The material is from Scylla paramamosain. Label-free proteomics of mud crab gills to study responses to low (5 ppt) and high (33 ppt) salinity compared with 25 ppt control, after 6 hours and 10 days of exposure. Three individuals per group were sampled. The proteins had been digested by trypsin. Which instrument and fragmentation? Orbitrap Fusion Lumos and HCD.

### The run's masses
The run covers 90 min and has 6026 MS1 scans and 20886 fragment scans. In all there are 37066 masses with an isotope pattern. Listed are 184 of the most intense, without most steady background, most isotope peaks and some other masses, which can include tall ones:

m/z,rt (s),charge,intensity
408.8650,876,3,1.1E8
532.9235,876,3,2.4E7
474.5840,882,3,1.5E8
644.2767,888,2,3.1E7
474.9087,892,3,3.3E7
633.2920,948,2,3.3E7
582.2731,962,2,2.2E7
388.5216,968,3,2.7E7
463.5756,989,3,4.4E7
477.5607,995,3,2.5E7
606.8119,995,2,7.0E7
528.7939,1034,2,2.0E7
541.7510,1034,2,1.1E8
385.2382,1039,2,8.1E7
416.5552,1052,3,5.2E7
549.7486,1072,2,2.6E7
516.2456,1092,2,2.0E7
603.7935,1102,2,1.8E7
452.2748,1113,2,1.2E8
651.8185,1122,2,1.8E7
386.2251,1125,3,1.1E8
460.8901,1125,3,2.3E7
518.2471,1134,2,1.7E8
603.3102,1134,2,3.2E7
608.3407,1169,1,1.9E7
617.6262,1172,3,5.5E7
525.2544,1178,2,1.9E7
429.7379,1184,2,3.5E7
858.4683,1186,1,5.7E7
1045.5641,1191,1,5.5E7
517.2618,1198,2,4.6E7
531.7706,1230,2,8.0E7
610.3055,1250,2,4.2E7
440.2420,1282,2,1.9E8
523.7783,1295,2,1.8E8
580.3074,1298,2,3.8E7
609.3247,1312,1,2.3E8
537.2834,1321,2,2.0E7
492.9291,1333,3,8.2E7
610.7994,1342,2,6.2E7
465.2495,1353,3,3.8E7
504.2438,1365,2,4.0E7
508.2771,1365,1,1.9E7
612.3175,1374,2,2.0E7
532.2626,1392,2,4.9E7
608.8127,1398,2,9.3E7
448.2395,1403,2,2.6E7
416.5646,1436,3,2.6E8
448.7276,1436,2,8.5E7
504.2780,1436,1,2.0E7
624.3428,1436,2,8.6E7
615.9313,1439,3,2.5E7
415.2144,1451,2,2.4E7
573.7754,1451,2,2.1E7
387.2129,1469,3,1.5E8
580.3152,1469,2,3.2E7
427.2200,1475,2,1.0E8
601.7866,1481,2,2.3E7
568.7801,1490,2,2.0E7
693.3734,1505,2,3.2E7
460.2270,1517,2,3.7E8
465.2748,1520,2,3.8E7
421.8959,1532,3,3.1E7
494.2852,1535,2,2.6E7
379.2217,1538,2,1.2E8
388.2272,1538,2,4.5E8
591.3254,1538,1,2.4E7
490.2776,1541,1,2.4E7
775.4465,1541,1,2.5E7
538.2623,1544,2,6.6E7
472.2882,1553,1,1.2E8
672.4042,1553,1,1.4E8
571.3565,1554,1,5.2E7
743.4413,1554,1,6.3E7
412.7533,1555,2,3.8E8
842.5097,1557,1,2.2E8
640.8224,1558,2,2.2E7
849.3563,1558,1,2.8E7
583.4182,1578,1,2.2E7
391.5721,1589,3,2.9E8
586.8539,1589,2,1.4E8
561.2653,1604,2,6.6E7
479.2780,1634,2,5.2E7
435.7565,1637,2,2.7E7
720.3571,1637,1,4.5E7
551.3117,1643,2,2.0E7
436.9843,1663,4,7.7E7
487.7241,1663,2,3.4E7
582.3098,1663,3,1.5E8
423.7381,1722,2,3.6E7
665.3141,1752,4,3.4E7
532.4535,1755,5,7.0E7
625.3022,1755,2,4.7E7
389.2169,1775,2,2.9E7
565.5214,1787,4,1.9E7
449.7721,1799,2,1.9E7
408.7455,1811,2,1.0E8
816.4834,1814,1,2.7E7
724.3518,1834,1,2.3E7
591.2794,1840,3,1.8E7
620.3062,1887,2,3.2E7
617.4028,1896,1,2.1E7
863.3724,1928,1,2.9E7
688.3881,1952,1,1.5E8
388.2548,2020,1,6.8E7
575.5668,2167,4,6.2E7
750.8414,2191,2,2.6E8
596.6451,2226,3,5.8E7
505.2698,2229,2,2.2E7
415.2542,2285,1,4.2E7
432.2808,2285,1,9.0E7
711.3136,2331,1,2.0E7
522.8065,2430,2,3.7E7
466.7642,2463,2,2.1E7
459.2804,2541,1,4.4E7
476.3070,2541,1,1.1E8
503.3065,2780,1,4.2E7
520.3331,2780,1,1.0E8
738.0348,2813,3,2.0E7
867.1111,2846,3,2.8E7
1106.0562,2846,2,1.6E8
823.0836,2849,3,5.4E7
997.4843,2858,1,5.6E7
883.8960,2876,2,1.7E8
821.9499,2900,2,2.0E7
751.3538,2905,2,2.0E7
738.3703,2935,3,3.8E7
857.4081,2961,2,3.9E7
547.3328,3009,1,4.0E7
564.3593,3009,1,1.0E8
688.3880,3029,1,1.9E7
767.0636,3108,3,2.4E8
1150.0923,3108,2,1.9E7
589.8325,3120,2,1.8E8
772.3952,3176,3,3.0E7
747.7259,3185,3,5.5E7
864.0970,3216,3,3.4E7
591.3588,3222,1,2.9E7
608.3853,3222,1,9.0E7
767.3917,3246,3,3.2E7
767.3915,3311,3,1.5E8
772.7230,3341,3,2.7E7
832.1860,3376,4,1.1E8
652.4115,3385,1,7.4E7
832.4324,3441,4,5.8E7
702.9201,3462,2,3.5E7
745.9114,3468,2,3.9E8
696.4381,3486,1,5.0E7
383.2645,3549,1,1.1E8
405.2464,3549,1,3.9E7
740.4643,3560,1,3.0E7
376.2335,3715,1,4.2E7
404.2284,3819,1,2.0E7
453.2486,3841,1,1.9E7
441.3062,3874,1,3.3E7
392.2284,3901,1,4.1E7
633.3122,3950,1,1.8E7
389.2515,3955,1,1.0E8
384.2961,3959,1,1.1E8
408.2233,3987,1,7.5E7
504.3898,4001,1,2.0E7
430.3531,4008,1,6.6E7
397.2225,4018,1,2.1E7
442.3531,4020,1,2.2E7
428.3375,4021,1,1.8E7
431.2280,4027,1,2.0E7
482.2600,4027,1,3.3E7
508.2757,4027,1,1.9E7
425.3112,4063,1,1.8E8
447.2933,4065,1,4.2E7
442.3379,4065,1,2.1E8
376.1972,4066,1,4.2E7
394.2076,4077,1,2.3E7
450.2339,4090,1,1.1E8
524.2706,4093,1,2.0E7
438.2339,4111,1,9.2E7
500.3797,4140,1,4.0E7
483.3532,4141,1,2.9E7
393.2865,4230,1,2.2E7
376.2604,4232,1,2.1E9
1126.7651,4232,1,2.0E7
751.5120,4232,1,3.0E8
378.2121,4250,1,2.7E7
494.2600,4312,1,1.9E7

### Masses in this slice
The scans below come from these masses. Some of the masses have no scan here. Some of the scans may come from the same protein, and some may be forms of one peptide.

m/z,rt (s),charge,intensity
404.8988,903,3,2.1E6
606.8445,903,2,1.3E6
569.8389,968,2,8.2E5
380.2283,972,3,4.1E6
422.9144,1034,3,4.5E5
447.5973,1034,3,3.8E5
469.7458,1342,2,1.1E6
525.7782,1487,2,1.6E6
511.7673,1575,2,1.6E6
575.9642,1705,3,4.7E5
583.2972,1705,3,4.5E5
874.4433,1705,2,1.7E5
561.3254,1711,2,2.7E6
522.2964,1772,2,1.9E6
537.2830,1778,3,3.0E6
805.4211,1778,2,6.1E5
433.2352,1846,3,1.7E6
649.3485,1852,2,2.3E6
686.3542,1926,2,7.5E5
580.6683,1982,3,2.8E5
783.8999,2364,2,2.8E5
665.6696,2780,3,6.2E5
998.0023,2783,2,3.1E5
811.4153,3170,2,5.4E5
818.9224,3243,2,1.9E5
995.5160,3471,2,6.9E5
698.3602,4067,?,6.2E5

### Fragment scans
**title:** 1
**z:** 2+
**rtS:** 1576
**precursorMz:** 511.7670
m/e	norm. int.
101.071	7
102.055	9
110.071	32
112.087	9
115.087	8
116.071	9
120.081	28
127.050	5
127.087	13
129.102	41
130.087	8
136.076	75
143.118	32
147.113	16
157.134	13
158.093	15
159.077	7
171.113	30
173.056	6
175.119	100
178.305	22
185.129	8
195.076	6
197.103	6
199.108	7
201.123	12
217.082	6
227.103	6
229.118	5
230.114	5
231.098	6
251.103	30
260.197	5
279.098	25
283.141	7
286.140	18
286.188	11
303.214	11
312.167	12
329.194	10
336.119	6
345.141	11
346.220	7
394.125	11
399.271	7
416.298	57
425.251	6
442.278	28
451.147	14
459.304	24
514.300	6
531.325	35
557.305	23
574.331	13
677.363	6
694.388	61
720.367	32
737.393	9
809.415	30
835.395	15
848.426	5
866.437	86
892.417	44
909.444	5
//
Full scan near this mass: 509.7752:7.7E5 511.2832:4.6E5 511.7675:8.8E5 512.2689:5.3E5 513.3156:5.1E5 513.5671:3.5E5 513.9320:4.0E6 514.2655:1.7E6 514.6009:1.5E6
Best hit: (+43.01)-LGDYDLKR [medium]; LGDYDLK(+43.01)R [very low]
Protein: Peptidase S1 domain-containing protein (O3P69_001225, A0AAW0UPB3)
Ion assignments (best match): 112.087 is immonium R-NH3, 129.102 is a_1+, 136.076 is immonium Y, 158.093 is y_1-NH3+, 173.056 is GD internal, 175.119 is y_1+, 201.123 is DL-CO internal, 229.118 is DL internal, 251.103 is DY-CO internal, 279.098 is DY internal, 286.188 is y_2-NH3+, 303.214 is y_2+, 336.119 is GDY internal, 394.125 is DYD internal, 399.271 is y_3-NH3+, 416.298 is y_3+, 451.147 is GDYD internal, 514.300 is y_4-NH3+, 531.325 is y_4+, 677.363 is y_5-NH3+, 694.388 is y_5+, 809.415 is y_6+, 866.437 is y_7+

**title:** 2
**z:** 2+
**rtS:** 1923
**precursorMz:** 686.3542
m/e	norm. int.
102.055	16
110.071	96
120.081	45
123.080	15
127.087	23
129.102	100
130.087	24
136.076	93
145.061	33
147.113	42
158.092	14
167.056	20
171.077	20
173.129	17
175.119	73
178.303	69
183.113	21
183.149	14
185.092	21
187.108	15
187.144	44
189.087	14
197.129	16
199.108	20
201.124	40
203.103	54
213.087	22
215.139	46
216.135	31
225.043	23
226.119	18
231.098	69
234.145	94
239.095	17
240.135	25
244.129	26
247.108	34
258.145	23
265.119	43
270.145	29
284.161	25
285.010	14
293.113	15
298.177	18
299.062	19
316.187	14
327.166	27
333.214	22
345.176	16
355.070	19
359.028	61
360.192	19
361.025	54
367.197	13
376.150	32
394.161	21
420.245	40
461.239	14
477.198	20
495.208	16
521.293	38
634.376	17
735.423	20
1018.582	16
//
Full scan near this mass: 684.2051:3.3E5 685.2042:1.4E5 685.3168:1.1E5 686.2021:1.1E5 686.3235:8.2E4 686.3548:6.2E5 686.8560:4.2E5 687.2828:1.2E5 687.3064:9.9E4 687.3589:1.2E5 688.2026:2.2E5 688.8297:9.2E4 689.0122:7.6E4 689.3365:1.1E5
Best hit: SGVTEYTITSVSK [high]
Protein: Basement membrane-specific heparan sulfate proteoglycan core protein (O3P69_003490, A0AAW0UMJ9)
Ion assignments: 102.055 is immonium E, 129.102 is y_1-H2O+, 130.087 is y_1-NH3+, 136.076 is immonium Y, 145.061 is b_2+, 147.113 is y_1+, 216.135 is a_3+, 226.119 is b_3-H2O+, 234.145 is y_2+, 240.135 is GVT-H2O internal, 244.129 is b_3+, 258.145 is GVT internal, 316.187 is y_3-NH3+, 327.166 is b_4-H2O+, 333.214 is y_3+, 345.176 is b_4+, 376.150 is TEY-H2O internal, 394.161 is TEY internal, 420.245 is y_4+, 495.208 is TEYT internal, 521.293 is y_5+, 634.376 is y_6+, 735.423 is y_7+

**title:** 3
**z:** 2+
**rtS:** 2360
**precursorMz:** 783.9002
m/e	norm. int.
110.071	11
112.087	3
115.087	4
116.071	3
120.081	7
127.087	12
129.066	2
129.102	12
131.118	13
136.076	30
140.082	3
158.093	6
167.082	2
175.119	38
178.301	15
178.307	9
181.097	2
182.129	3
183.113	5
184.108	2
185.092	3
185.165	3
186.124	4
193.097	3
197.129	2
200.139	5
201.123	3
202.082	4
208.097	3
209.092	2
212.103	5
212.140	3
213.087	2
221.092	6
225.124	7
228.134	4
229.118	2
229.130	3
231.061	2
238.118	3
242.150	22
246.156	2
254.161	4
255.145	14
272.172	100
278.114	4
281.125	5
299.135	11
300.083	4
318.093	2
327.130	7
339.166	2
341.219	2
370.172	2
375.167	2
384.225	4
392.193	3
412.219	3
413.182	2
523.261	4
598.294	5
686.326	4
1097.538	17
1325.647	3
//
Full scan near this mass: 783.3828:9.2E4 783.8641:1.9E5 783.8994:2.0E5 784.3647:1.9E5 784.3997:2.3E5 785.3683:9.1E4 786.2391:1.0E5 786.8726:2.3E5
Best hit: IQVEPSNIYGGYAR [high]
Protein: Dumpy (O3P69_017261, A0AAW0TUY6)
Ion assignments: 112.087 is immonium R-NH3, 136.076 is immonium Y, 158.093 is y_1-NH3+, 175.119 is y_1+, 225.124 is b_2-NH3+, 229.130 is y_2-NH3+, 242.150 is b_2+, 246.156 is y_2+, 278.114 is YGG internal, 281.125 is PSN-H2O internal, 299.135 is PSN internal, 341.219 is b_3+, 392.193 is y_3-NH3+, 412.219 is PSNI internal, 523.261 is y_5+, 686.326 is y_6+, 1097.538 is y_10+, 1325.647 is y_12+

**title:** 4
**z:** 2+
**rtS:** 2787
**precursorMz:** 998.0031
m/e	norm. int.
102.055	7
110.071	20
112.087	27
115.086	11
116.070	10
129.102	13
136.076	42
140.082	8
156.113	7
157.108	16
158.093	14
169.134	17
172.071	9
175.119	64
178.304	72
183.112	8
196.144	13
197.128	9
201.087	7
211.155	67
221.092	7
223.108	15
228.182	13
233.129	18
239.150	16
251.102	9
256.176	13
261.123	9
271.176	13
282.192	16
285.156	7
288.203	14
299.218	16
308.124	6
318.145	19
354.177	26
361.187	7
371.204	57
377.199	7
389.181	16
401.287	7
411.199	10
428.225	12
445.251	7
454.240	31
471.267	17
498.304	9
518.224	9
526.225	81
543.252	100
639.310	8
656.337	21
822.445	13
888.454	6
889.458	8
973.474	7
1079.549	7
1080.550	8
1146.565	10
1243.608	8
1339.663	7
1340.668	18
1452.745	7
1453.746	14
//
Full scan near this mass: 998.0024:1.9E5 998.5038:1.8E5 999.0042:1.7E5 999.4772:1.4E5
Best hit: RVDGDLPYGAESYGNILR [high]
Protein: Basement membrane-specific heparan sulfate proteoglycan core protein (O3P69_003490, A0AAW0UMJ9)
Ion assignments: 102.055 is immonium E, 112.087 is immonium R-NH3, 136.076 is immonium Y, 157.108 is y_1-H2O+, 158.093 is y_1-NH3+, 172.071 is GN internal, 175.119 is y_1+, 201.087 is AE internal, 221.092 is YG internal, 223.108 is SY-CO internal, 228.182 is a_2+, 233.129 is PY-CO internal, 239.150 is b_2-NH3+, 251.102 is SY internal, 256.176 is b_2+, 261.123 is PY internal, 271.176 is y_2-NH3+, 285.156 is GNI internal, 288.203 is y_2+, 308.124 is SYG internal, 318.145 is PYG internal, 354.177 is b_3-NH3+, 371.204 is b_3+, 389.181 is PYGA internal, 401.287 is y_3+, 411.199 is b_4-NH3+, 428.225 is b_4+, 498.304 is y_4-NH3+, 518.224 is PYGAE internal, 526.225 is b_5-NH3+, 543.252 is b_5+, 639.310 is b_6-NH3+, 656.337 is b_6+, 822.445 is y_7+, 973.474 is b_9+, 1079.549 is y_10+, 1080.550 is y_10+ 13C, 1339.663 is y_12+, 1452.745 is y_13+

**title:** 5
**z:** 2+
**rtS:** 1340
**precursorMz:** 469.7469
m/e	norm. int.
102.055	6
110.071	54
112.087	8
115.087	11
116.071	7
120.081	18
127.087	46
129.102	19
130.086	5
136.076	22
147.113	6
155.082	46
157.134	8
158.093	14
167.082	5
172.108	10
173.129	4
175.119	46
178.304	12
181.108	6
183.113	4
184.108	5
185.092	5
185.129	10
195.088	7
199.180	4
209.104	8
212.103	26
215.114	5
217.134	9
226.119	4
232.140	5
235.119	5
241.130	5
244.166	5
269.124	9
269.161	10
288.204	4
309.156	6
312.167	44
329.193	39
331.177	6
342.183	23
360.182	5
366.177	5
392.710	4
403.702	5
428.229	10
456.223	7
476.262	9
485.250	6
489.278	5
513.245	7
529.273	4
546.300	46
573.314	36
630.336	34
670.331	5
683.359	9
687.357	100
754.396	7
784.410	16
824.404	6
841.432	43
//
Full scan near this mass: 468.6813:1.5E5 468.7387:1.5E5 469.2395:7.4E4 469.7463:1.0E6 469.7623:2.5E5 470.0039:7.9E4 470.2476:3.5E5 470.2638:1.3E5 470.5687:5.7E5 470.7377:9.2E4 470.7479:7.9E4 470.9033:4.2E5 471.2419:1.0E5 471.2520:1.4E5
Best hit: PGPGGPFPGR [high]
Protein: Peptidase S1 domain-containing protein (O3P69_001225, A0AAW0UPB3)
Ion assignments: 112.087 is immonium R-NH3, 120.081 is immonium F, 127.087 is a_2+, 155.082 is b_2+, 158.093 is y_1-NH3+, 175.119 is y_1+, 212.103 is GPG internal, 215.114 is y_2-NH3+, 232.140 is y_2+, 269.124 is GPGG internal, 309.156 is b_4+, 312.167 is y_3-NH3+, 329.193 is y_3+, 342.183 is PFP internal, 366.177 is b_5+, 392.710 is y_8++, 456.223 is PGGPF internal, 476.262 is y_4+, 573.314 is y_5+, 630.336 is y_6+, 670.331 is y_7-NH3+, 687.357 is y_7+, 784.410 is y_8+, 824.404 is y_9-NH3+, 841.432 is y_9+

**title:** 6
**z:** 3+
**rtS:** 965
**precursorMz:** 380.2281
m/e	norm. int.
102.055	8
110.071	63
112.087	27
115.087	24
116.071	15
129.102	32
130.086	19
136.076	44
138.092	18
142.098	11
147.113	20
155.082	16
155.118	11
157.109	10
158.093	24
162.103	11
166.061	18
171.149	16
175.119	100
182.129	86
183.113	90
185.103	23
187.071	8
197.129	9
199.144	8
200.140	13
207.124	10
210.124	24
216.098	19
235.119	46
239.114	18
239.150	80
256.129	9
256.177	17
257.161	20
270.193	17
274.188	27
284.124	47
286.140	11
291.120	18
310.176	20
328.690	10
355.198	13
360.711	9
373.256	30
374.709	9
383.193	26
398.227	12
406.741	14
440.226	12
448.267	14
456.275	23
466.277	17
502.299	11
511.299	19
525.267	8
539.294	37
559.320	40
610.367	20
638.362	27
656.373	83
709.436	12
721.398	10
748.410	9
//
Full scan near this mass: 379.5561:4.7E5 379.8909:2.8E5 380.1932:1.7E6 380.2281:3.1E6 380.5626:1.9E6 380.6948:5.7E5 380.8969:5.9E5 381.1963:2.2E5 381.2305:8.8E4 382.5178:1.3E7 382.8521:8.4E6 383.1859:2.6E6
Best hit: QVVRPGEVVR [high]
Protein: Basement membrane-specific heparan sulfate proteoglycan core protein (O3P69_003490, A0AAW0UMJ9)
Ion assignments: 102.055 is immonium E, 112.087 is immonium R-NH3, 157.109 is y_1-H2O+, 158.093 is y_1-NH3+, 175.119 is y_1+, 200.140 is a_2+, 210.124 is b_2-H2O+, 256.177 is y_2-H2O+, 257.161 is y_2-NH3+, 274.188 is y_2+, 284.124 is PGE internal, 286.140 is GEV internal, 310.176 is b_3-NH3+, 328.690 is y_6++, 373.256 is y_3+, 374.709 is b_7-H2O++, 383.193 is PGEV internal, 398.227 is y_7-NH3++, 406.741 is y_7++, 440.226 is RPGE internal, 456.275 is y_8++, 466.277 is b_4-NH3+, 502.299 is y_4+, 559.320 is y_5+, 638.362 is y_6-H2O+, 656.373 is y_6+, 748.410 is b_7-H2O+

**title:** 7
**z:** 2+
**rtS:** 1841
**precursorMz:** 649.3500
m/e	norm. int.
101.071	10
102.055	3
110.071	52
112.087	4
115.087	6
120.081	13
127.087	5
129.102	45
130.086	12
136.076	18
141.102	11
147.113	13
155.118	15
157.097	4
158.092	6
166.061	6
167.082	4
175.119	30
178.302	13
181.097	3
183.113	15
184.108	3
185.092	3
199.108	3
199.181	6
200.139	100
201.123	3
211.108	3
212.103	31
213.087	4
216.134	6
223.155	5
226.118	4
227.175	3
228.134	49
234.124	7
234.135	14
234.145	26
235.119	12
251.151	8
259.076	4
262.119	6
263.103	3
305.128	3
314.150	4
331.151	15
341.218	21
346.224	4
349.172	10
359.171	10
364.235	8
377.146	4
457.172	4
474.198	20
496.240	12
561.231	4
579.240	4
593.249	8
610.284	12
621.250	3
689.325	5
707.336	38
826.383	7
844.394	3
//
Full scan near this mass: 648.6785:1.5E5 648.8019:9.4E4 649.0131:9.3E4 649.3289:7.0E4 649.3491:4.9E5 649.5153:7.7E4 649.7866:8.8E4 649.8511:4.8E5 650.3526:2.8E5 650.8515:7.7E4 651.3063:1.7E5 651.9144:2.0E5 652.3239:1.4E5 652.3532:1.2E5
Best hit: NIIIHPNFDSK [high]
Protein: Peptidase S1 domain-containing protein (O3P69_001225, A0AAW0UPB3)
Ion assignments: 110.071 is immonium H, 120.081 is immonium F, 129.102 is y_1-H2O+, 130.086 is y_1-NH3+, 147.113 is y_1+, 184.108 is PN-CO internal, 199.181 is II-CO internal, 200.139 is a_2+, 211.108 is b_2-NH3+, 212.103 is PN internal, 216.134 is y_2-H2O+, 223.155 is IH-CO internal, 227.175 is II internal, 228.134 is b_2+, 234.124 is NF-CO internal, 234.145 is y_2+, 235.119 is HP internal, 251.151 is IH internal, 262.119 is NF internal, 263.103 is FD internal, 341.218 is b_3+, 349.172 is y_3+, 359.171 is PNF internal, 364.235 is IIH internal, 377.146 is NFD internal, 474.198 is PNFD internal, 496.240 is y_4+, 561.231 is PNFDS internal, 610.284 is y_5+, 689.325 is y_6-H2O+, 707.336 is y_6+, 826.383 is y_7-H2O+, 844.394 is y_7+

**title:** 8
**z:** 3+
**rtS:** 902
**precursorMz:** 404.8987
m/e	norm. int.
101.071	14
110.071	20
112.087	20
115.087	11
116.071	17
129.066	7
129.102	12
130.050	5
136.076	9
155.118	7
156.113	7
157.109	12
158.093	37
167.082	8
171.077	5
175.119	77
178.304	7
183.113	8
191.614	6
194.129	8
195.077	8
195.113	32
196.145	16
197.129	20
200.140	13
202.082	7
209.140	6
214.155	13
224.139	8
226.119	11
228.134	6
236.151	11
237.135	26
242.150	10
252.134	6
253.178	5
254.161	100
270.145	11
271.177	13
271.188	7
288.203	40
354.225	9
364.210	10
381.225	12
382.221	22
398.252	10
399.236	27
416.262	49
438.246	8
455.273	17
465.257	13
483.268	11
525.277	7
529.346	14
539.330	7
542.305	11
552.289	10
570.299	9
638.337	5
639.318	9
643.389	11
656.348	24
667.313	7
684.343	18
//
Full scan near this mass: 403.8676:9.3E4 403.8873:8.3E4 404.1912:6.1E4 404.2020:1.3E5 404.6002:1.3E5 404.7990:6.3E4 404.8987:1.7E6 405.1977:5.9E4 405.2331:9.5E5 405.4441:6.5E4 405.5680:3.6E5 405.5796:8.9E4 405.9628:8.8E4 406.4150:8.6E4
Best hit: RPQTSNIQIR [high]
Protein: Basement membrane-specific heparan sulfate proteoglycan core protein (O3P69_003490, A0AAW0UMJ9)
Ion assignments: 101.071 is immonium Q, 112.087 is immonium R-NH3, 157.109 is y_1-H2O+, 158.093 is y_1-NH3+, 175.119 is y_1+, 191.614 is b_3++, 200.140 is NI-CO internal, 202.082 is SN internal, 214.155 is IQ-CO internal, 226.119 is PQ internal, 228.134 is NI internal, 236.151 is b_2-H2O+, 237.135 is b_2-NH3+, 242.150 is IQ internal, 254.161 is b_2+, 271.177 is y_2-NH3+, 288.203 is y_2+, 354.225 is a_3+, 364.210 is b_3-H2O+, 382.221 is b_3+, 398.252 is y_3-H2O+, 399.236 is y_3-NH3+, 416.262 is y_3+, 455.273 is a_4+, 465.257 is b_4-H2O+, 483.268 is b_4+, 529.346 is y_4+, 542.305 is a_5+, 552.289 is b_5-H2O+, 570.299 is b_5+, 643.389 is y_5+, 656.348 is a_6+, 667.313 is b_6-NH3+, 684.343 is b_6+

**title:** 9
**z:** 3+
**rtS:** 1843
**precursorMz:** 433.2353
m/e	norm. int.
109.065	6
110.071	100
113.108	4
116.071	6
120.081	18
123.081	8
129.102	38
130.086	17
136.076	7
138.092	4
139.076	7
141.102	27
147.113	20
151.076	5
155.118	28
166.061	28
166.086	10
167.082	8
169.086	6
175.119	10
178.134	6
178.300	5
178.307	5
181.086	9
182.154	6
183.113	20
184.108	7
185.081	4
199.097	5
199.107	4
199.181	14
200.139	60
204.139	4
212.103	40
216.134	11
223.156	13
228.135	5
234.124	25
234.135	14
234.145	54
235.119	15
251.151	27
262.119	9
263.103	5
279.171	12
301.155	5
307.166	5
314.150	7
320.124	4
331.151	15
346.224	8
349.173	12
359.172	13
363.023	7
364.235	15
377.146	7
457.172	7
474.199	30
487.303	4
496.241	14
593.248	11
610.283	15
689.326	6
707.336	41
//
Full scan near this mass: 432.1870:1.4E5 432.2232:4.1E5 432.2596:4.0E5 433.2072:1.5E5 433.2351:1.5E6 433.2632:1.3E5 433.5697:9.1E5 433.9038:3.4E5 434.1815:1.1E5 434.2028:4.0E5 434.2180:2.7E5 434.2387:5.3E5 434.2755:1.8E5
Same neutral mass as scan 7, at another charge and at about the same time. The peaks in common include that scan's b_2+, y_1+, y_2+, y_3+, y_4+, y_5+ and y_6+.
Best hit: NIIIHPNFDSK [high]
Protein: Peptidase S1 domain-containing protein (O3P69_001225, A0AAW0UPB3)
Ion assignments: 110.071 is immonium H, 120.081 is immonium F, 129.102 is y_1-H2O+, 130.086 is y_1-NH3+, 147.113 is y_1+, 166.086 is y_3-H2O++, 184.108 is PN-CO internal, 200.139 is a_2+, 212.103 is PN internal, 216.134 is y_2-H2O+, 223.156 is IH-CO internal, 228.135 is b_2+, 234.124 is NF-CO internal, 234.145 is y_2+, 235.119 is HP internal, 251.151 is IH internal, 262.119 is NF internal, 263.103 is FD internal, 349.173 is y_3+, 359.172 is PNF internal, 364.235 is IIH internal, 377.146 is NFD internal, 474.199 is PNFD internal, 496.241 is y_4+, 610.283 is y_5+, 689.326 is y_6-H2O+, 707.336 is y_6+

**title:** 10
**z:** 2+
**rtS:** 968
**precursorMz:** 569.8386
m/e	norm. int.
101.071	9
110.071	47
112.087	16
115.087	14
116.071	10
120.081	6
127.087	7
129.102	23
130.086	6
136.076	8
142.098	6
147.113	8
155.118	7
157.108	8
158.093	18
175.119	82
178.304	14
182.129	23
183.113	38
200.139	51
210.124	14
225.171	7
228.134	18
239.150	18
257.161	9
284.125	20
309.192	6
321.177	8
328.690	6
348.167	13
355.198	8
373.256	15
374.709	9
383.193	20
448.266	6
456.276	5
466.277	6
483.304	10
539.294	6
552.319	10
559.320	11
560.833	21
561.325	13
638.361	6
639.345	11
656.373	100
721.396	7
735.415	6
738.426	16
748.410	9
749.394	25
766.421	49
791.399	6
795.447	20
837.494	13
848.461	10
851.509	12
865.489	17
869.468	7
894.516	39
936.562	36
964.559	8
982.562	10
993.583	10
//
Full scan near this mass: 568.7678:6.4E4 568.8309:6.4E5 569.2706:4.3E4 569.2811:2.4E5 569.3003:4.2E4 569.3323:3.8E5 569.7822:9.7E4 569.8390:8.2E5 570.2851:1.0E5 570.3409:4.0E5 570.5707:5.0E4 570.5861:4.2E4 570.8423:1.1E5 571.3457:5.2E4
Same neutral mass as scan 6, at another charge and at about the same time. The peaks in common include that scan's y_1+, y_3+, y_5+, y_6+, y_6++ and y_8++.
Best hit: QVVRPGEVVR [high]
Protein: Basement membrane-specific heparan sulfate proteoglycan core protein (O3P69_003490, A0AAW0UMJ9)
Ion assignments: 101.071 is a_1+, 112.087 is immonium R-NH3, 157.108 is y_1-H2O+, 158.093 is y_1-NH3+, 175.119 is y_1+, 200.139 is a_2+, 210.124 is b_2-H2O+, 228.134 is b_2+, 257.161 is y_2-NH3+, 284.125 is PGE internal, 309.192 is b_3-H2O+, 328.690 is y_6++, 373.256 is y_3+, 374.709 is b_7-H2O++, 383.193 is PGEV internal, 456.276 is y_8++, 466.277 is b_4-NH3+, 483.304 is b_4+, 559.320 is y_5+, 560.833 is precursor-H2O++, 561.325 is precursor-NH3++, 638.361 is y_6-H2O+, 639.345 is y_6-NH3+, 656.373 is y_6+, 738.426 is a_7+, 748.410 is b_7-H2O+, 749.394 is b_7-NH3+, 766.421 is b_7+, 795.447 is y_7-NH3+, 837.494 is a_8+, 848.461 is b_8-NH3+, 865.489 is b_8+, 894.516 is y_8-NH3+, 936.562 is a_9+, 964.559 is b_9+, 993.583 is y_9-NH3+

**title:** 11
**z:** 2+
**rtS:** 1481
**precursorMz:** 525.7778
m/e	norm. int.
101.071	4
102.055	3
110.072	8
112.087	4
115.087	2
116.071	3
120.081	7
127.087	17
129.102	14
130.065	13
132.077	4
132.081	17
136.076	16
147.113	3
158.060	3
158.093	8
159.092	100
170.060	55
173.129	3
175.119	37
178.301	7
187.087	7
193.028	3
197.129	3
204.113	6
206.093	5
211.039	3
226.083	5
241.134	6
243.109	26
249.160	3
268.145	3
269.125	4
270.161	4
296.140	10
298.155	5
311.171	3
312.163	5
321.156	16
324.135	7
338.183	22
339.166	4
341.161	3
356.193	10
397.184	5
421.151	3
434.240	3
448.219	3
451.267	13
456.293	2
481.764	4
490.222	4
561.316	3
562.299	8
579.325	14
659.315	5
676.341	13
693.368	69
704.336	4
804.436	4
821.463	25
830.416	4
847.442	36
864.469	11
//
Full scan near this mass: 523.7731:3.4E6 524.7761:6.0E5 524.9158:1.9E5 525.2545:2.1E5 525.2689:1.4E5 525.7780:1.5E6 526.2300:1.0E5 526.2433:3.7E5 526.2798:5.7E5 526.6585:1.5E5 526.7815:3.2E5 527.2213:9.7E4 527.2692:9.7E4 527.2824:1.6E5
Best hit: WK(+43.01)NQIYR [medium]; (+43.01)-WKNQIYR [very low]
Protein: Integrin alpha-2 domain-containing protein (O3P69_016477, A0AAW0TEJ4)
Ion assignments (best match): 101.071 is immonium Q, 112.087 is immonium R-NH3, 136.076 is immonium Y, 158.093 is y_1-NH3+, 159.092 is immonium W, 175.119 is y_1+, 243.109 is NQ internal, 321.156 is y_2-NH3+, 338.183 is y_2+, 341.161 is b_2-NH3+, 356.193 is NQI internal, 434.240 is y_3-NH3+, 451.267 is y_3+, 561.316 is y_4-H2O+, 562.299 is y_4-NH3+, 579.325 is y_4+, 676.341 is y_5-NH3+, 693.368 is y_5+, 847.442 is y_6-NH3+, 864.469 is y_6+

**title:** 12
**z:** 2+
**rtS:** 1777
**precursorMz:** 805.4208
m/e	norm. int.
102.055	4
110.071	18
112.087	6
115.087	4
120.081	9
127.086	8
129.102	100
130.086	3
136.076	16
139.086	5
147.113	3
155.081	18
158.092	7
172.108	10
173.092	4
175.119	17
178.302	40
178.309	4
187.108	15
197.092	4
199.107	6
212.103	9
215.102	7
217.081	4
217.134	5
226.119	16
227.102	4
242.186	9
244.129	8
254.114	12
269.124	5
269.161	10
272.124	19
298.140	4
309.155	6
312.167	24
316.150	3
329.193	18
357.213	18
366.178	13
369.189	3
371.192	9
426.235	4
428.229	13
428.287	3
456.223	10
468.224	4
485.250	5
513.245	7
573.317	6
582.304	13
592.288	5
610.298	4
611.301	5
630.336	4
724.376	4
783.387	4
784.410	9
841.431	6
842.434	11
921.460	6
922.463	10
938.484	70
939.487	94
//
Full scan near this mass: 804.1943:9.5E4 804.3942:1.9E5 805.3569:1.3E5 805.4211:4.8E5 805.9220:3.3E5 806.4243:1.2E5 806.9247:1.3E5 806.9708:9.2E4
Against scan 5, the neutral mass is about 671.35 Da heavier. Shared peaks include scan 5's y_1+, y_3+, y_5+, y_6+, y_8+ and y_9+.
Best hit: LKDVTDPGPGGPFPGR [high]
Protein: Peptidase S1 domain-containing protein (O3P69_001225, A0AAW0UPB3)
Ion assignments: 112.087 is immonium R-NH3, 120.081 is immonium F, 158.092 is y_1-NH3+, 175.119 is y_1+, 212.103 is GPG internal, 242.186 is b_2+, 269.124 is GPGG internal, 298.140 is DVT-H2O internal, 309.155 is PGPG internal, 312.167 is y_3-NH3+, 316.150 is DVT internal, 329.193 is y_3+, 357.213 is b_3+, 366.178 is PGPGG internal, 456.223 is PGGPF internal, 573.317 is y_5+, 630.336 is y_6+, 784.410 is y_8+, 841.431 is y_9+, 921.460 is y_10-NH3+, 938.484 is y_10+

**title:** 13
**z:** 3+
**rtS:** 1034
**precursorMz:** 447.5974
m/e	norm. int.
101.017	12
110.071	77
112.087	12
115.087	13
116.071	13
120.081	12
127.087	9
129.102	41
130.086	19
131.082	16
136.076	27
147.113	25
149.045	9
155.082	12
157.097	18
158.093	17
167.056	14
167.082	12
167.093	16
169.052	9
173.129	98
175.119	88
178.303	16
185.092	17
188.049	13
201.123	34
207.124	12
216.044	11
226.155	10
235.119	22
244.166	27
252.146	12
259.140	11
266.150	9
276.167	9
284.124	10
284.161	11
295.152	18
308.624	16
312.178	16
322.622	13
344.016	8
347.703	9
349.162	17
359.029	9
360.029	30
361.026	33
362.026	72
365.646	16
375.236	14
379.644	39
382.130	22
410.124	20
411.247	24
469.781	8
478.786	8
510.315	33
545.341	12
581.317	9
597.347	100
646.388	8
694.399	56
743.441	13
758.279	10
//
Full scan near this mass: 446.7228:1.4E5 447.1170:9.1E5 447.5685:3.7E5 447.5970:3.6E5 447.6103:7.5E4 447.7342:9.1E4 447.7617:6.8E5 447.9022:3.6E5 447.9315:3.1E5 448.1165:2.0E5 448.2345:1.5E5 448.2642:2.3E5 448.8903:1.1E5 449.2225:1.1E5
Best hit: DLRGRPTGIVTR [high]
Protein: Peptidase S1 domain-containing protein (O3P69_001225, A0AAW0UPB3)
Ion assignments: 112.087 is immonium R-NH3, 158.093 is y_1-NH3+, 175.119 is y_1+, 201.123 is a_2+, 259.140 is y_2-NH3+, 276.167 is y_2+, 375.236 is y_3+, 469.781 is y_9-H2O++, 478.786 is y_9++, 545.341 is y_5+, 581.317 is b_5-NH3+, 646.388 is y_6+, 743.441 is y_7+

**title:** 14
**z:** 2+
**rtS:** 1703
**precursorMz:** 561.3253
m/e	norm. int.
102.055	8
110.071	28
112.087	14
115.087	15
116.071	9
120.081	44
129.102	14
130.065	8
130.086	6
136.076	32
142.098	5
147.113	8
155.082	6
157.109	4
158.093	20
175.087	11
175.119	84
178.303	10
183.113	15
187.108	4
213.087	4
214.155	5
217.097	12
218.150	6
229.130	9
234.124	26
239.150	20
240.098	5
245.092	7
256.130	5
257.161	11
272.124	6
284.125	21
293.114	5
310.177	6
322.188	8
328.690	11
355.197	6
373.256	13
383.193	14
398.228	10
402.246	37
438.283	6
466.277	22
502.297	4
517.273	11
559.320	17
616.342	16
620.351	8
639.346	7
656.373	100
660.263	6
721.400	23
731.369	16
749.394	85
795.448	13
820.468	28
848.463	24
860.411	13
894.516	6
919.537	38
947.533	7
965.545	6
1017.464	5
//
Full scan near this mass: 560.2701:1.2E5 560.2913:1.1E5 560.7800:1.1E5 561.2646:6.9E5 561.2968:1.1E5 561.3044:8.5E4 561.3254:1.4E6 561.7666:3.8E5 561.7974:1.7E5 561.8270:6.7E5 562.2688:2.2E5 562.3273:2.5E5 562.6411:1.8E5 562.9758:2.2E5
Compared with scan 6, the neutral mass is about 17.03 Da lighter. The peaks in common include that scan's y_1+, y_3+, y_4+, y_5+, y_6+ and y_6++.
Best hit: (-17.03)-QVVRPGEVVR [high]
Protein: Basement membrane-specific heparan sulfate proteoglycan core protein (O3P69_003490, A0AAW0UMJ9)
Ion assignments: 102.055 is immonium E, 112.087 is immonium R-NH3, 155.082 is PG internal, 157.109 is y_1-H2O+, 158.093 is y_1-NH3+, 175.119 is y_1+, 183.113 is a_2+, 257.161 is y_2-NH3+, 284.125 is PGE internal, 310.177 is b_3+, 328.690 is y_6++, 373.256 is y_3+, 383.193 is PGEV internal, 398.228 is y_7-NH3++, 438.283 is a_4+, 466.277 is b_4+, 502.297 is y_4+, 559.320 is y_5+, 620.351 is b_6+, 639.346 is y_6-NH3+, 656.373 is y_6+, 721.400 is a_7+, 749.394 is b_7+, 795.448 is y_7-NH3+, 820.468 is a_8+, 848.463 is b_8+, 894.516 is y_8-NH3+, 919.537 is a_9+, 947.533 is b_9+

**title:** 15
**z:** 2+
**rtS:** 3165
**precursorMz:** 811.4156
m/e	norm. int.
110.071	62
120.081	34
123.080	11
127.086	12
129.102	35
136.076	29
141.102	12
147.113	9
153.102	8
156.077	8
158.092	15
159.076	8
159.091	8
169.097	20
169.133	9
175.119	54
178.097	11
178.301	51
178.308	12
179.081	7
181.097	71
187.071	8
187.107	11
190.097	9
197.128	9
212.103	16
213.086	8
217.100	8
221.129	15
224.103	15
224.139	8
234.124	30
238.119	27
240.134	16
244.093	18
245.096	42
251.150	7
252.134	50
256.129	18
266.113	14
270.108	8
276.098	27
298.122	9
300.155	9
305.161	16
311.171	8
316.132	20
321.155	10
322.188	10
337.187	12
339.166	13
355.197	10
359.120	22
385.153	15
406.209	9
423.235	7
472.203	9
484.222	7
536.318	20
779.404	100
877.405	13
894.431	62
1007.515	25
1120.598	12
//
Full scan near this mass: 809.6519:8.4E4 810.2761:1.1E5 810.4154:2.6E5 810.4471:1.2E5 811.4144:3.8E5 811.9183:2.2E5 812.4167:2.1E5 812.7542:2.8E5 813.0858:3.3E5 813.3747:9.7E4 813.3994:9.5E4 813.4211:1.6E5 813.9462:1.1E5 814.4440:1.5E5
Best hit: M(+15.99)PASVIIN(+0.98)GGELTFR [medium]; MP(+15.99)ASVIIN(+0.98)GGELTFR [very low]
Protein: Basement membrane-specific heparan sulfate proteoglycan core protein (O3P69_003490, A0AAW0UMJ9)
Ion assignments (best match): 120.081 is immonium F, 158.092 is y_1-NH3+, 175.119 is y_1+, 181.097 is b_2-CH4SO+, 217.100 is a_2+, 238.119 is PAS-H2O internal, 244.093 is GGE internal, 245.096 is b_2+, 252.134 is b_3-CH4SO+, 256.129 is PAS internal, 298.122 is b_3-H2O+, 300.155 is GEL internal, 305.161 is y_2-NH3+, 316.132 is b_3+, 322.188 is y_2+, 339.166 is b_4-CH4SO+, 355.197 is PASV internal, 359.120 is N(+0.98)GGE internal, 385.153 is b_4-H2O+, 406.209 is y_3-NH3+, 423.235 is y_3+, 484.222 is b_5-H2O+, 536.318 is y_4+, 779.404 is y_7+, 877.405 is y_8-NH3+, 894.431 is y_8+, 1007.515 is y_9+, 1120.598 is y_10+

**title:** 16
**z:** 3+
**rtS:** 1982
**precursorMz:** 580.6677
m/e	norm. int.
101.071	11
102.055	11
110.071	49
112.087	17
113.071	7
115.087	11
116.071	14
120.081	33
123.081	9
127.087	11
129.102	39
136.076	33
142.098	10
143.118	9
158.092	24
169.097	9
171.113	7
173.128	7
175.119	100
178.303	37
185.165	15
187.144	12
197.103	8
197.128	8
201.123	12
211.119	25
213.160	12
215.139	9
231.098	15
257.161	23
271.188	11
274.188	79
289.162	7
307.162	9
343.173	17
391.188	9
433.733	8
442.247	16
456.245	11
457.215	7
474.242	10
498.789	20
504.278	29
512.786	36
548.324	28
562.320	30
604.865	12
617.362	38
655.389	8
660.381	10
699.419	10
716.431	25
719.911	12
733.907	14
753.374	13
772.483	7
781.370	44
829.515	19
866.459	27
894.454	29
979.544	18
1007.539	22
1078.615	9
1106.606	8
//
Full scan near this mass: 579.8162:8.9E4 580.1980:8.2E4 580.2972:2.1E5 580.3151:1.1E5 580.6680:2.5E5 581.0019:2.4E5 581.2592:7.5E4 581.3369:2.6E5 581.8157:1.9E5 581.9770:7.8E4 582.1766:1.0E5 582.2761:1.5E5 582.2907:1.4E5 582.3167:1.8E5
Best hit: ARDNRQGLLVITEVR [high]
Protein: Basement membrane-specific heparan sulfate proteoglycan core protein (O3P69_003490, A0AAW0UMJ9)
Ion assignments: 101.071 is immonium Q, 102.055 is immonium E, 112.087 is immonium R-NH3, 143.118 is GL-CO internal, 158.092 is y_1-NH3+, 171.113 is GL internal, 175.119 is y_1+, 185.165 is LV-CO internal, 187.144 is IT-CO internal, 197.128 is IT-H2O internal, 211.119 is b_2-NH3+, 213.160 is LV internal, 215.139 is IT internal, 231.098 is TE internal, 257.161 is y_2-NH3+, 274.188 is y_2+, 307.162 is b_5++, 343.173 is b_3+, 391.188 is b_7-NH3++, 456.245 is b_8++, 457.215 is b_4+, 504.278 is y_4+, 512.786 is b_9++, 562.320 is b_10++, 617.362 is y_5+, 660.381 is b_12-H2O++, 699.419 is y_12++, 716.431 is y_6+, 733.907 is b_13++, 781.370 is b_7-NH3+, 829.515 is y_7+, 894.454 is b_8-NH3+, 1007.539 is b_9-NH3+, 1106.606 is b_10-NH3+

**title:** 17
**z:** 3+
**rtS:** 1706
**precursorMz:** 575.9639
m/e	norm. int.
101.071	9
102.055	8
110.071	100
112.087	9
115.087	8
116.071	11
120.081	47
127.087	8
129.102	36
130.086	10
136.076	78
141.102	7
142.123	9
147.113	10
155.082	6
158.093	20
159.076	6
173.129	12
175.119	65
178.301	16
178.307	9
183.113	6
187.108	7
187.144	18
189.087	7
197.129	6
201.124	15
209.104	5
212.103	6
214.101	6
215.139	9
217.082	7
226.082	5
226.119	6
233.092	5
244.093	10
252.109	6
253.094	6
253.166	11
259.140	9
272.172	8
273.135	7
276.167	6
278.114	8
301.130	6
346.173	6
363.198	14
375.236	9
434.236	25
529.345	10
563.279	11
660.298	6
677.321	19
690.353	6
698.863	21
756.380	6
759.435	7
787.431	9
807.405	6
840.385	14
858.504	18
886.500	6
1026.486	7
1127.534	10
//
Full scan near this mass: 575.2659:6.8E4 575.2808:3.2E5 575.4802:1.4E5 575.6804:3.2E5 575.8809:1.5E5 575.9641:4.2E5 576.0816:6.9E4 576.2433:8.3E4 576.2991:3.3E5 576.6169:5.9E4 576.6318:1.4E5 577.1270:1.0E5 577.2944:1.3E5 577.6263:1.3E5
Best hit: ITDLRTSVYNEASTR [high]
Protein: Basement membrane-specific heparan sulfate proteoglycan core protein (O3P69_003490, A0AAW0UMJ9)
Ion assignments: 102.055 is immonium E, 112.087 is immonium R-NH3, 136.076 is immonium Y, 158.093 is y_1-NH3+, 159.076 is AS internal, 175.119 is y_1+, 187.108 is SV internal, 187.144 is a_2+, 189.087 is TS internal, 197.129 is b_2-H2O+, 215.139 is b_2+, 217.082 is TD internal, 226.082 is NE-H2O internal, 244.093 is NE internal, 259.140 is y_2-NH3+, 273.135 is y_5-H2O++, 276.167 is y_2+, 278.114 is YN internal, 346.173 is y_3-NH3+, 363.198 is y_3+, 434.236 is y_4+, 563.279 is y_5+, 660.298 is y_6-NH3+, 677.321 is y_6+, 690.353 is y_12-NH3++, 698.863 is y_12++, 756.380 is y_13++, 759.435 is a_7+, 787.431 is b_7+, 840.385 is y_7+, 858.504 is a_8+, 886.500 is b_8+, 1026.486 is y_9+, 1127.534 is y_10+

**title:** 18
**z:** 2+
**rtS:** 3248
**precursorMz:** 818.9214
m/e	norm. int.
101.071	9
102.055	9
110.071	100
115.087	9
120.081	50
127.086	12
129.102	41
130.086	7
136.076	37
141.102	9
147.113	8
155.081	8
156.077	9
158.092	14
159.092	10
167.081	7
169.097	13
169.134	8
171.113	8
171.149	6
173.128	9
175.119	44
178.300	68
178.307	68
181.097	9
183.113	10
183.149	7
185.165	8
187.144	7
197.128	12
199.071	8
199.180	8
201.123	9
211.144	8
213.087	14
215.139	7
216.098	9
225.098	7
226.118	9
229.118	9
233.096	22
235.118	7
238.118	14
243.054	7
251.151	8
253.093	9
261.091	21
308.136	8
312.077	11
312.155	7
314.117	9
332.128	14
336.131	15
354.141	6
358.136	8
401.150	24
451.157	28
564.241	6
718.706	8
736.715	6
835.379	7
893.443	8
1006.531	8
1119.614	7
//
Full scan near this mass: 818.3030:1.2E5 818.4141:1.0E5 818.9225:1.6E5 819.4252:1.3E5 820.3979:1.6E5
Best hit: M(+31.99)PASVIINGGELTFR [very low]
Protein: Basement membrane-specific heparan sulfate proteoglycan core protein (O3P69_003490, A0AAW0UMJ9), if the peptide is right
Ion assignments: 102.055 is immonium E, 120.081 is immonium F, 158.092 is y_1-NH3+, 175.119 is y_1+, 233.096 is a_2+, 261.091 is b_2+, 314.117 is b_3-H2O+, 332.128 is b_3+, 358.136 is NGGE internal, 401.150 is b_4-H2O+, 893.443 is y_8+, 1006.531 is y_9+, 1119.614 is y_10+

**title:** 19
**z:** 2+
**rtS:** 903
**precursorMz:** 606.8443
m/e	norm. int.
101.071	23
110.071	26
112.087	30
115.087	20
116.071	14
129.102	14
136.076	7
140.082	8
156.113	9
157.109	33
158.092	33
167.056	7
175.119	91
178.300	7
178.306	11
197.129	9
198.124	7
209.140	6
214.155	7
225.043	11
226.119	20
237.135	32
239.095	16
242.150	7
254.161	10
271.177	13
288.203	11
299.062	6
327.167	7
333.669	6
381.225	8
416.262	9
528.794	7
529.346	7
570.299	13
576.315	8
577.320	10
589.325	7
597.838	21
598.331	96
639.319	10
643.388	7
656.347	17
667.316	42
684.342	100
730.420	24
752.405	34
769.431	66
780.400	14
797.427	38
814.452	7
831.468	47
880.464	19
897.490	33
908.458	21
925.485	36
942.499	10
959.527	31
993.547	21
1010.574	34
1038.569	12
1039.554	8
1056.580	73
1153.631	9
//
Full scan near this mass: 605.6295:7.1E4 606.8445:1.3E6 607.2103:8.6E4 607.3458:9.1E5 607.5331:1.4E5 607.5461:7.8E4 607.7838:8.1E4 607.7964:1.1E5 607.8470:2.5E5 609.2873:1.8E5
The same neutral mass as scan 8, in a different charge state and at about the same time. The peaks in common include scan 8's b_2+, b_5+, b_6+, y_1+, y_2+, y_3+, y_4+ and y_5+.
Best hit: RPQTSNIQIR [high]
Protein: Basement membrane-specific heparan sulfate proteoglycan core protein (O3P69_003490, A0AAW0UMJ9)
Ion assignments: 101.071 is immonium Q, 112.087 is immonium R-NH3, 157.109 is y_1-H2O+, 158.092 is y_1-NH3+, 175.119 is y_1+, 198.124 is PQ-CO internal, 214.155 is IQ-CO internal, 226.119 is PQ internal, 237.135 is b_2-NH3+, 242.150 is IQ internal, 254.161 is b_2+, 271.177 is y_2-NH3+, 288.203 is y_2+, 327.167 is PQT internal, 333.669 is b_6-H2O++, 416.262 is y_3+, 528.794 is y_9++, 529.346 is y_4+, 570.299 is b_5+, 597.838 is precursor-H2O++, 598.331 is precursor-NH3++, 643.388 is y_5+, 656.347 is a_6+, 667.316 is b_6-NH3+, 684.342 is b_6+, 730.420 is y_6+, 769.431 is a_7+, 780.400 is b_7-NH3+, 797.427 is b_7+, 831.468 is y_7+, 897.490 is a_8+, 908.458 is b_8-NH3+, 925.485 is b_8+, 942.499 is y_8-NH3+, 959.527 is y_8+, 1010.574 is a_9+, 1038.569 is b_9+, 1039.554 is y_9-NH3+, 1056.580 is y_9+

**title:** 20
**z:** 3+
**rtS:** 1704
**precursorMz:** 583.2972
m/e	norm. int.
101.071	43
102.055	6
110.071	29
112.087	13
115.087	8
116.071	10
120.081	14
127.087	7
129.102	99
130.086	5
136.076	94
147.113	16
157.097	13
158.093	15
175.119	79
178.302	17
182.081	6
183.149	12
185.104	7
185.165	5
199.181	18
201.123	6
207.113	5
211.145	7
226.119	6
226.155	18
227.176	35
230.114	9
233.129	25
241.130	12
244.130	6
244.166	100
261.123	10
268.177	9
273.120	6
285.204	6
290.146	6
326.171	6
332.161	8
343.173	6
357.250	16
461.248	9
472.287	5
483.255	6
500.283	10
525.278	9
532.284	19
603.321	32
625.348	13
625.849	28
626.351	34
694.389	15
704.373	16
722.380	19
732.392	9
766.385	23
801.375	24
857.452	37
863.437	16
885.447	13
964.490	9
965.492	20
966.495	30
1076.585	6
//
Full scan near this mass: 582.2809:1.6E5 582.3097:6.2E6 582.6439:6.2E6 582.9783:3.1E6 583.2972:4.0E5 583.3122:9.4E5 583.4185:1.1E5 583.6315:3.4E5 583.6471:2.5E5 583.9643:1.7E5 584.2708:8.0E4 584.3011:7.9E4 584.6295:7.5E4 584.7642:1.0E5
Best hit: TRLTYSYPYAATQGR [high]
Protein: Integrin alpha-2 domain-containing protein (O3P69_016477, A0AAW0TEJ4)
Ion assignments: 101.071 is immonium Q, 112.087 is immonium R-NH3, 136.076 is immonium Y, 158.093 is y_1-NH3+, 175.119 is y_1+, 226.119 is AAT-H2O internal, 241.130 is b_2-NH3+, 244.130 is AAT internal, 332.161 is PYA internal, 343.173 is y_3-NH3+, 461.248 is y_4+, 472.287 is b_4+, 532.284 is y_5+, 603.321 is y_6+, 694.389 is a_6+, 704.373 is b_6-H2O+, 722.380 is b_6+, 766.385 is y_7+, 857.452 is a_7+, 863.437 is y_8+, 885.447 is b_7+, 964.490 is b_8-H2O+

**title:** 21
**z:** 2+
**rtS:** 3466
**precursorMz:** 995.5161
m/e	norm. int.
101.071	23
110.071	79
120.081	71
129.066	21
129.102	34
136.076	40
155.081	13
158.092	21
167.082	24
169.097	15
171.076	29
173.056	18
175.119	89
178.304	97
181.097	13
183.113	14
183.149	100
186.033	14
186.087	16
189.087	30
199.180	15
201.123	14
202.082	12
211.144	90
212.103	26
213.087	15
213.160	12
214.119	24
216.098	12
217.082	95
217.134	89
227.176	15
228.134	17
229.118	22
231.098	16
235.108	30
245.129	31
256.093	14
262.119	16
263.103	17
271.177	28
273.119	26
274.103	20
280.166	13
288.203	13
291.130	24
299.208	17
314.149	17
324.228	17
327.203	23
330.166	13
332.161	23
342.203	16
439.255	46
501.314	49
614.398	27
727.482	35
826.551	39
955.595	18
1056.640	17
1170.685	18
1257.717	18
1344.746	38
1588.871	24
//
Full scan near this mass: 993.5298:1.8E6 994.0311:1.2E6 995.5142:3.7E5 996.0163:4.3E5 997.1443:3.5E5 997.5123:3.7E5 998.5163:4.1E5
Best hit: TDGQPFSSNTEVLIGGVLR [high]
Protein: Basement membrane-specific heparan sulfate proteoglycan core protein (O3P69_003490, A0AAW0UMJ9)
Ion assignments: 101.071 is immonium Q, 120.081 is immonium F, 158.092 is y_1-NH3+, 175.119 is y_1+, 189.087 is a_2+, 214.119 is GGV internal, 217.082 is b_2+, 228.134 is IGG internal, 256.093 is b_3-H2O+, 271.177 is y_2-NH3+, 274.103 is b_3+, 288.203 is y_2+, 314.149 is PFS-H2O internal, 327.203 is IGGV internal, 330.166 is TEV internal, 332.161 is PFS internal, 342.203 is EVL internal, 501.314 is y_5+, 614.398 is y_6+, 727.482 is y_7+, 826.551 is y_8+, 955.595 is y_9+, 1056.640 is y_10+, 1170.685 is y_11+, 1257.717 is y_12+, 1344.746 is y_13+, 1588.871 is y_15+

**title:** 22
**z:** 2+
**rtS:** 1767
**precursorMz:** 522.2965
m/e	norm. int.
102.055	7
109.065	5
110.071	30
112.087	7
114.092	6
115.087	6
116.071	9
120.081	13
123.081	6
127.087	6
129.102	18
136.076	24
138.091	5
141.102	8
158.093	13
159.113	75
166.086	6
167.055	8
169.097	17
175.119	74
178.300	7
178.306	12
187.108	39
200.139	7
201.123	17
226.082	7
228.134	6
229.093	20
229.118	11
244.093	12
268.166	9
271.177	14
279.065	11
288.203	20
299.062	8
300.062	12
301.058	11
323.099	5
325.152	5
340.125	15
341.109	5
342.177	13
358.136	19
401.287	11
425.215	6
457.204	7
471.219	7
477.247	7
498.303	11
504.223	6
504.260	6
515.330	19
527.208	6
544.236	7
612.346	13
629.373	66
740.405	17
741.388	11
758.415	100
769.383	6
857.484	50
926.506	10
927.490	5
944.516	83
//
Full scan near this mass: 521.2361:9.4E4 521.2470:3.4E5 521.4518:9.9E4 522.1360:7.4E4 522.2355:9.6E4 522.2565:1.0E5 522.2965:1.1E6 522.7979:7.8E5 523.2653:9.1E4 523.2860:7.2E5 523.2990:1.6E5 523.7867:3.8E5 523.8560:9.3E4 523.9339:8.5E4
Best hit: VSVENNILR [high]
Protein: Basement membrane-specific heparan sulfate proteoglycan core protein (O3P69_003490, A0AAW0UMJ9)
Ion assignments: 102.055 is immonium E, 112.087 is immonium R-NH3, 158.093 is y_1-NH3+, 159.113 is a_2+, 169.097 is b_2-H2O+, 175.119 is y_1+, 187.108 is b_2+, 200.139 is NI-CO internal, 201.123 is VE-CO internal, 226.082 is EN-H2O internal, 228.134 is NI internal, 229.093 is NN internal, 229.118 is VE internal, 244.093 is EN internal, 268.166 is b_3-H2O+, 271.177 is y_2-NH3+, 288.203 is y_2+, 340.125 is ENN-H2O internal, 342.177 is NNI internal, 358.136 is ENN internal, 401.287 is y_3+, 457.204 is VENN internal, 471.219 is ENNI internal, 498.303 is y_4-NH3+, 515.330 is y_4+, 612.346 is y_5-NH3+, 629.373 is y_5+, 740.405 is y_6-H2O+, 741.388 is y_6-NH3+, 758.415 is y_6+, 857.484 is y_7+, 926.506 is y_8-H2O+, 927.490 is y_8-NH3+, 944.516 is y_8+

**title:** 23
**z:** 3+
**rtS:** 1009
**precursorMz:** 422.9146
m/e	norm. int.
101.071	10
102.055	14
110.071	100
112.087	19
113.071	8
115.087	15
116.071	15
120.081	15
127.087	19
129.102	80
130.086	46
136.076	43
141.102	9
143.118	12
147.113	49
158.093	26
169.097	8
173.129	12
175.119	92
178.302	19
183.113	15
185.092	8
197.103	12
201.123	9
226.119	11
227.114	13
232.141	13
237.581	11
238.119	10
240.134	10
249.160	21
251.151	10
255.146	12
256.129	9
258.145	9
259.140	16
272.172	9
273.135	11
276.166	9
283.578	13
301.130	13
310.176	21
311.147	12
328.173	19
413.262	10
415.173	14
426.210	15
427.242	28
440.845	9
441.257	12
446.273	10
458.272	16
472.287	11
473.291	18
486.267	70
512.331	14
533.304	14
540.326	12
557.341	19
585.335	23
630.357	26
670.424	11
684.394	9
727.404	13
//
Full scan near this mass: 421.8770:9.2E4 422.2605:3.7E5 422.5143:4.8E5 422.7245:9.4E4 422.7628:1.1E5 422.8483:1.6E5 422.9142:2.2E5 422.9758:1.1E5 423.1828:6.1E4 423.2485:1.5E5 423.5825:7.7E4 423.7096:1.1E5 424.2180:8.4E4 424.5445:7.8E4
Best hit: VNGRLPPSAVTR [high]
Protein: Basement membrane-specific heparan sulfate proteoglycan core protein (O3P69_003490, A0AAW0UMJ9)
Ion assignments: 112.087 is immonium R-NH3, 158.093 is y_1-NH3+, 175.119 is y_1+, 259.140 is y_2-NH3+, 276.166 is y_2+, 427.242 is b_4+, 446.273 is y_4+, 512.331 is a_5+, 533.304 is y_5+, 540.326 is b_5+, 630.357 is y_6+, 727.404 is y_7+

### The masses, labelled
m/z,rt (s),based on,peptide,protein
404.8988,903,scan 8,RPQTSNIQIR,Basement membrane-specific heparan sulfate proteoglycan core protein (A0AAW0UMJ9)
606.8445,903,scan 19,RPQTSNIQIR,Basement membrane-specific heparan sulfate proteoglycan core protein (A0AAW0UMJ9)
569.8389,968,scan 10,QVVRPGEVVR,Basement membrane-specific heparan sulfate proteoglycan core protein (A0AAW0UMJ9)
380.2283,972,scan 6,QVVRPGEVVR,Basement membrane-specific heparan sulfate proteoglycan core protein (A0AAW0UMJ9)
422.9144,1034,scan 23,VNGRLPPSAVTR,Basement membrane-specific heparan sulfate proteoglycan core protein (A0AAW0UMJ9)
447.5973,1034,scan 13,DLRGRPTGIVTR,Peptidase S1 domain-containing protein (A0AAW0UPB3)
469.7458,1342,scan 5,PGPGGPFPGR,Peptidase S1 domain-containing protein (A0AAW0UPB3)
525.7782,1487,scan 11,WK(+43.01)NQIYR (site uncertain),Integrin alpha-2 domain-containing protein (A0AAW0TEJ4)
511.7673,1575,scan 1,(+43.01)-LGDYDLKR (site uncertain),Peptidase S1 domain-containing protein (A0AAW0UPB3)
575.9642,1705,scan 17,ITDLRTSVYNEASTR,Basement membrane-specific heparan sulfate proteoglycan core protein (A0AAW0UMJ9)
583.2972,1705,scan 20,TRLTYSYPYAATQGR,Integrin alpha-2 domain-containing protein (A0AAW0TEJ4)
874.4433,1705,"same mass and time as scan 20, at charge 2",TRLTYSYPYAATQGR,Integrin alpha-2 domain-containing protein (A0AAW0TEJ4)
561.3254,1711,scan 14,(-17.03)-QVVRPGEVVR,Basement membrane-specific heparan sulfate proteoglycan core protein (A0AAW0UMJ9)
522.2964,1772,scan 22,VSVENNILR,Basement membrane-specific heparan sulfate proteoglycan core protein (A0AAW0UMJ9)
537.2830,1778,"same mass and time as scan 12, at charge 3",LKDVTDPGPGGPFPGR,Peptidase S1 domain-containing protein (A0AAW0UPB3)
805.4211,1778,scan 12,LKDVTDPGPGGPFPGR,Peptidase S1 domain-containing protein (A0AAW0UPB3)
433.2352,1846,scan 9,NIIIHPNFDSK,Peptidase S1 domain-containing protein (A0AAW0UPB3)
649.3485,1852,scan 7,NIIIHPNFDSK,Peptidase S1 domain-containing protein (A0AAW0UPB3)
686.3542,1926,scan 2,SGVTEYTITSVSK,Basement membrane-specific heparan sulfate proteoglycan core protein (A0AAW0UMJ9)
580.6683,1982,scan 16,ARDNRQGLLVITEVR,Basement membrane-specific heparan sulfate proteoglycan core protein (A0AAW0UMJ9)
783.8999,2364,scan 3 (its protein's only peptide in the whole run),IQVEPSNIYGGYAR,Dumpy (A0AAW0TUY6) (rests on one peptide)
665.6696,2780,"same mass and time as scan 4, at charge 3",RVDGDLPYGAESYGNILR,Basement membrane-specific heparan sulfate proteoglycan core protein (A0AAW0UMJ9)
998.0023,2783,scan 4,RVDGDLPYGAESYGNILR,Basement membrane-specific heparan sulfate proteoglycan core protein (A0AAW0UMJ9)
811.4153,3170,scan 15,M(+15.99)PASVIIN(+0.98)GGELTFR (site uncertain),Basement membrane-specific heparan sulfate proteoglycan core protein (A0AAW0UMJ9)
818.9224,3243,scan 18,M(+31.99)PASVIINGGELTFR (only a guess),"Basement membrane-specific heparan sulfate proteoglycan core protein (A0AAW0UMJ9), if the peptide is right"
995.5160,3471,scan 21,TDGQPFSSNTEVLIGGVLR,Basement membrane-specific heparan sulfate proteoglycan core protein (A0AAW0UMJ9)
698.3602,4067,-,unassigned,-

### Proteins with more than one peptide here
- Scans 1, 5, 7, 9, 12 and 13: 5 peptides of Peptidase S1 domain-containing protein (O3P69_001225, A0AAW0UPB3). These scans cover residues 75-86, 108-123, 188-195 and 211-221 of its 380 residues.
- Scans 2, 4, 6, 8, 10, 14, 15, 16, 17, 19, 21, 22 and 23: 10 peptides of Basement membrane-specific heparan sulfate proteoglycan core protein (O3P69_003490, A0AAW0UMJ9). These scans cover residues 1065-1079, 1275-1289, 1343-1351, 1426-1444, 1532-1544, 1689-1698, 1720-1734, 1803-1814, 1853-1862 and 1892-1909 of its 2735 residues. Scan 18 may belong here too.
- Scans 11 and 20: 2 peptides of Integrin alpha-2 domain-containing protein (O3P69_016477, A0AAW0TEJ4). These scans cover residues 30-44 and 154-160 of its 1068 residues.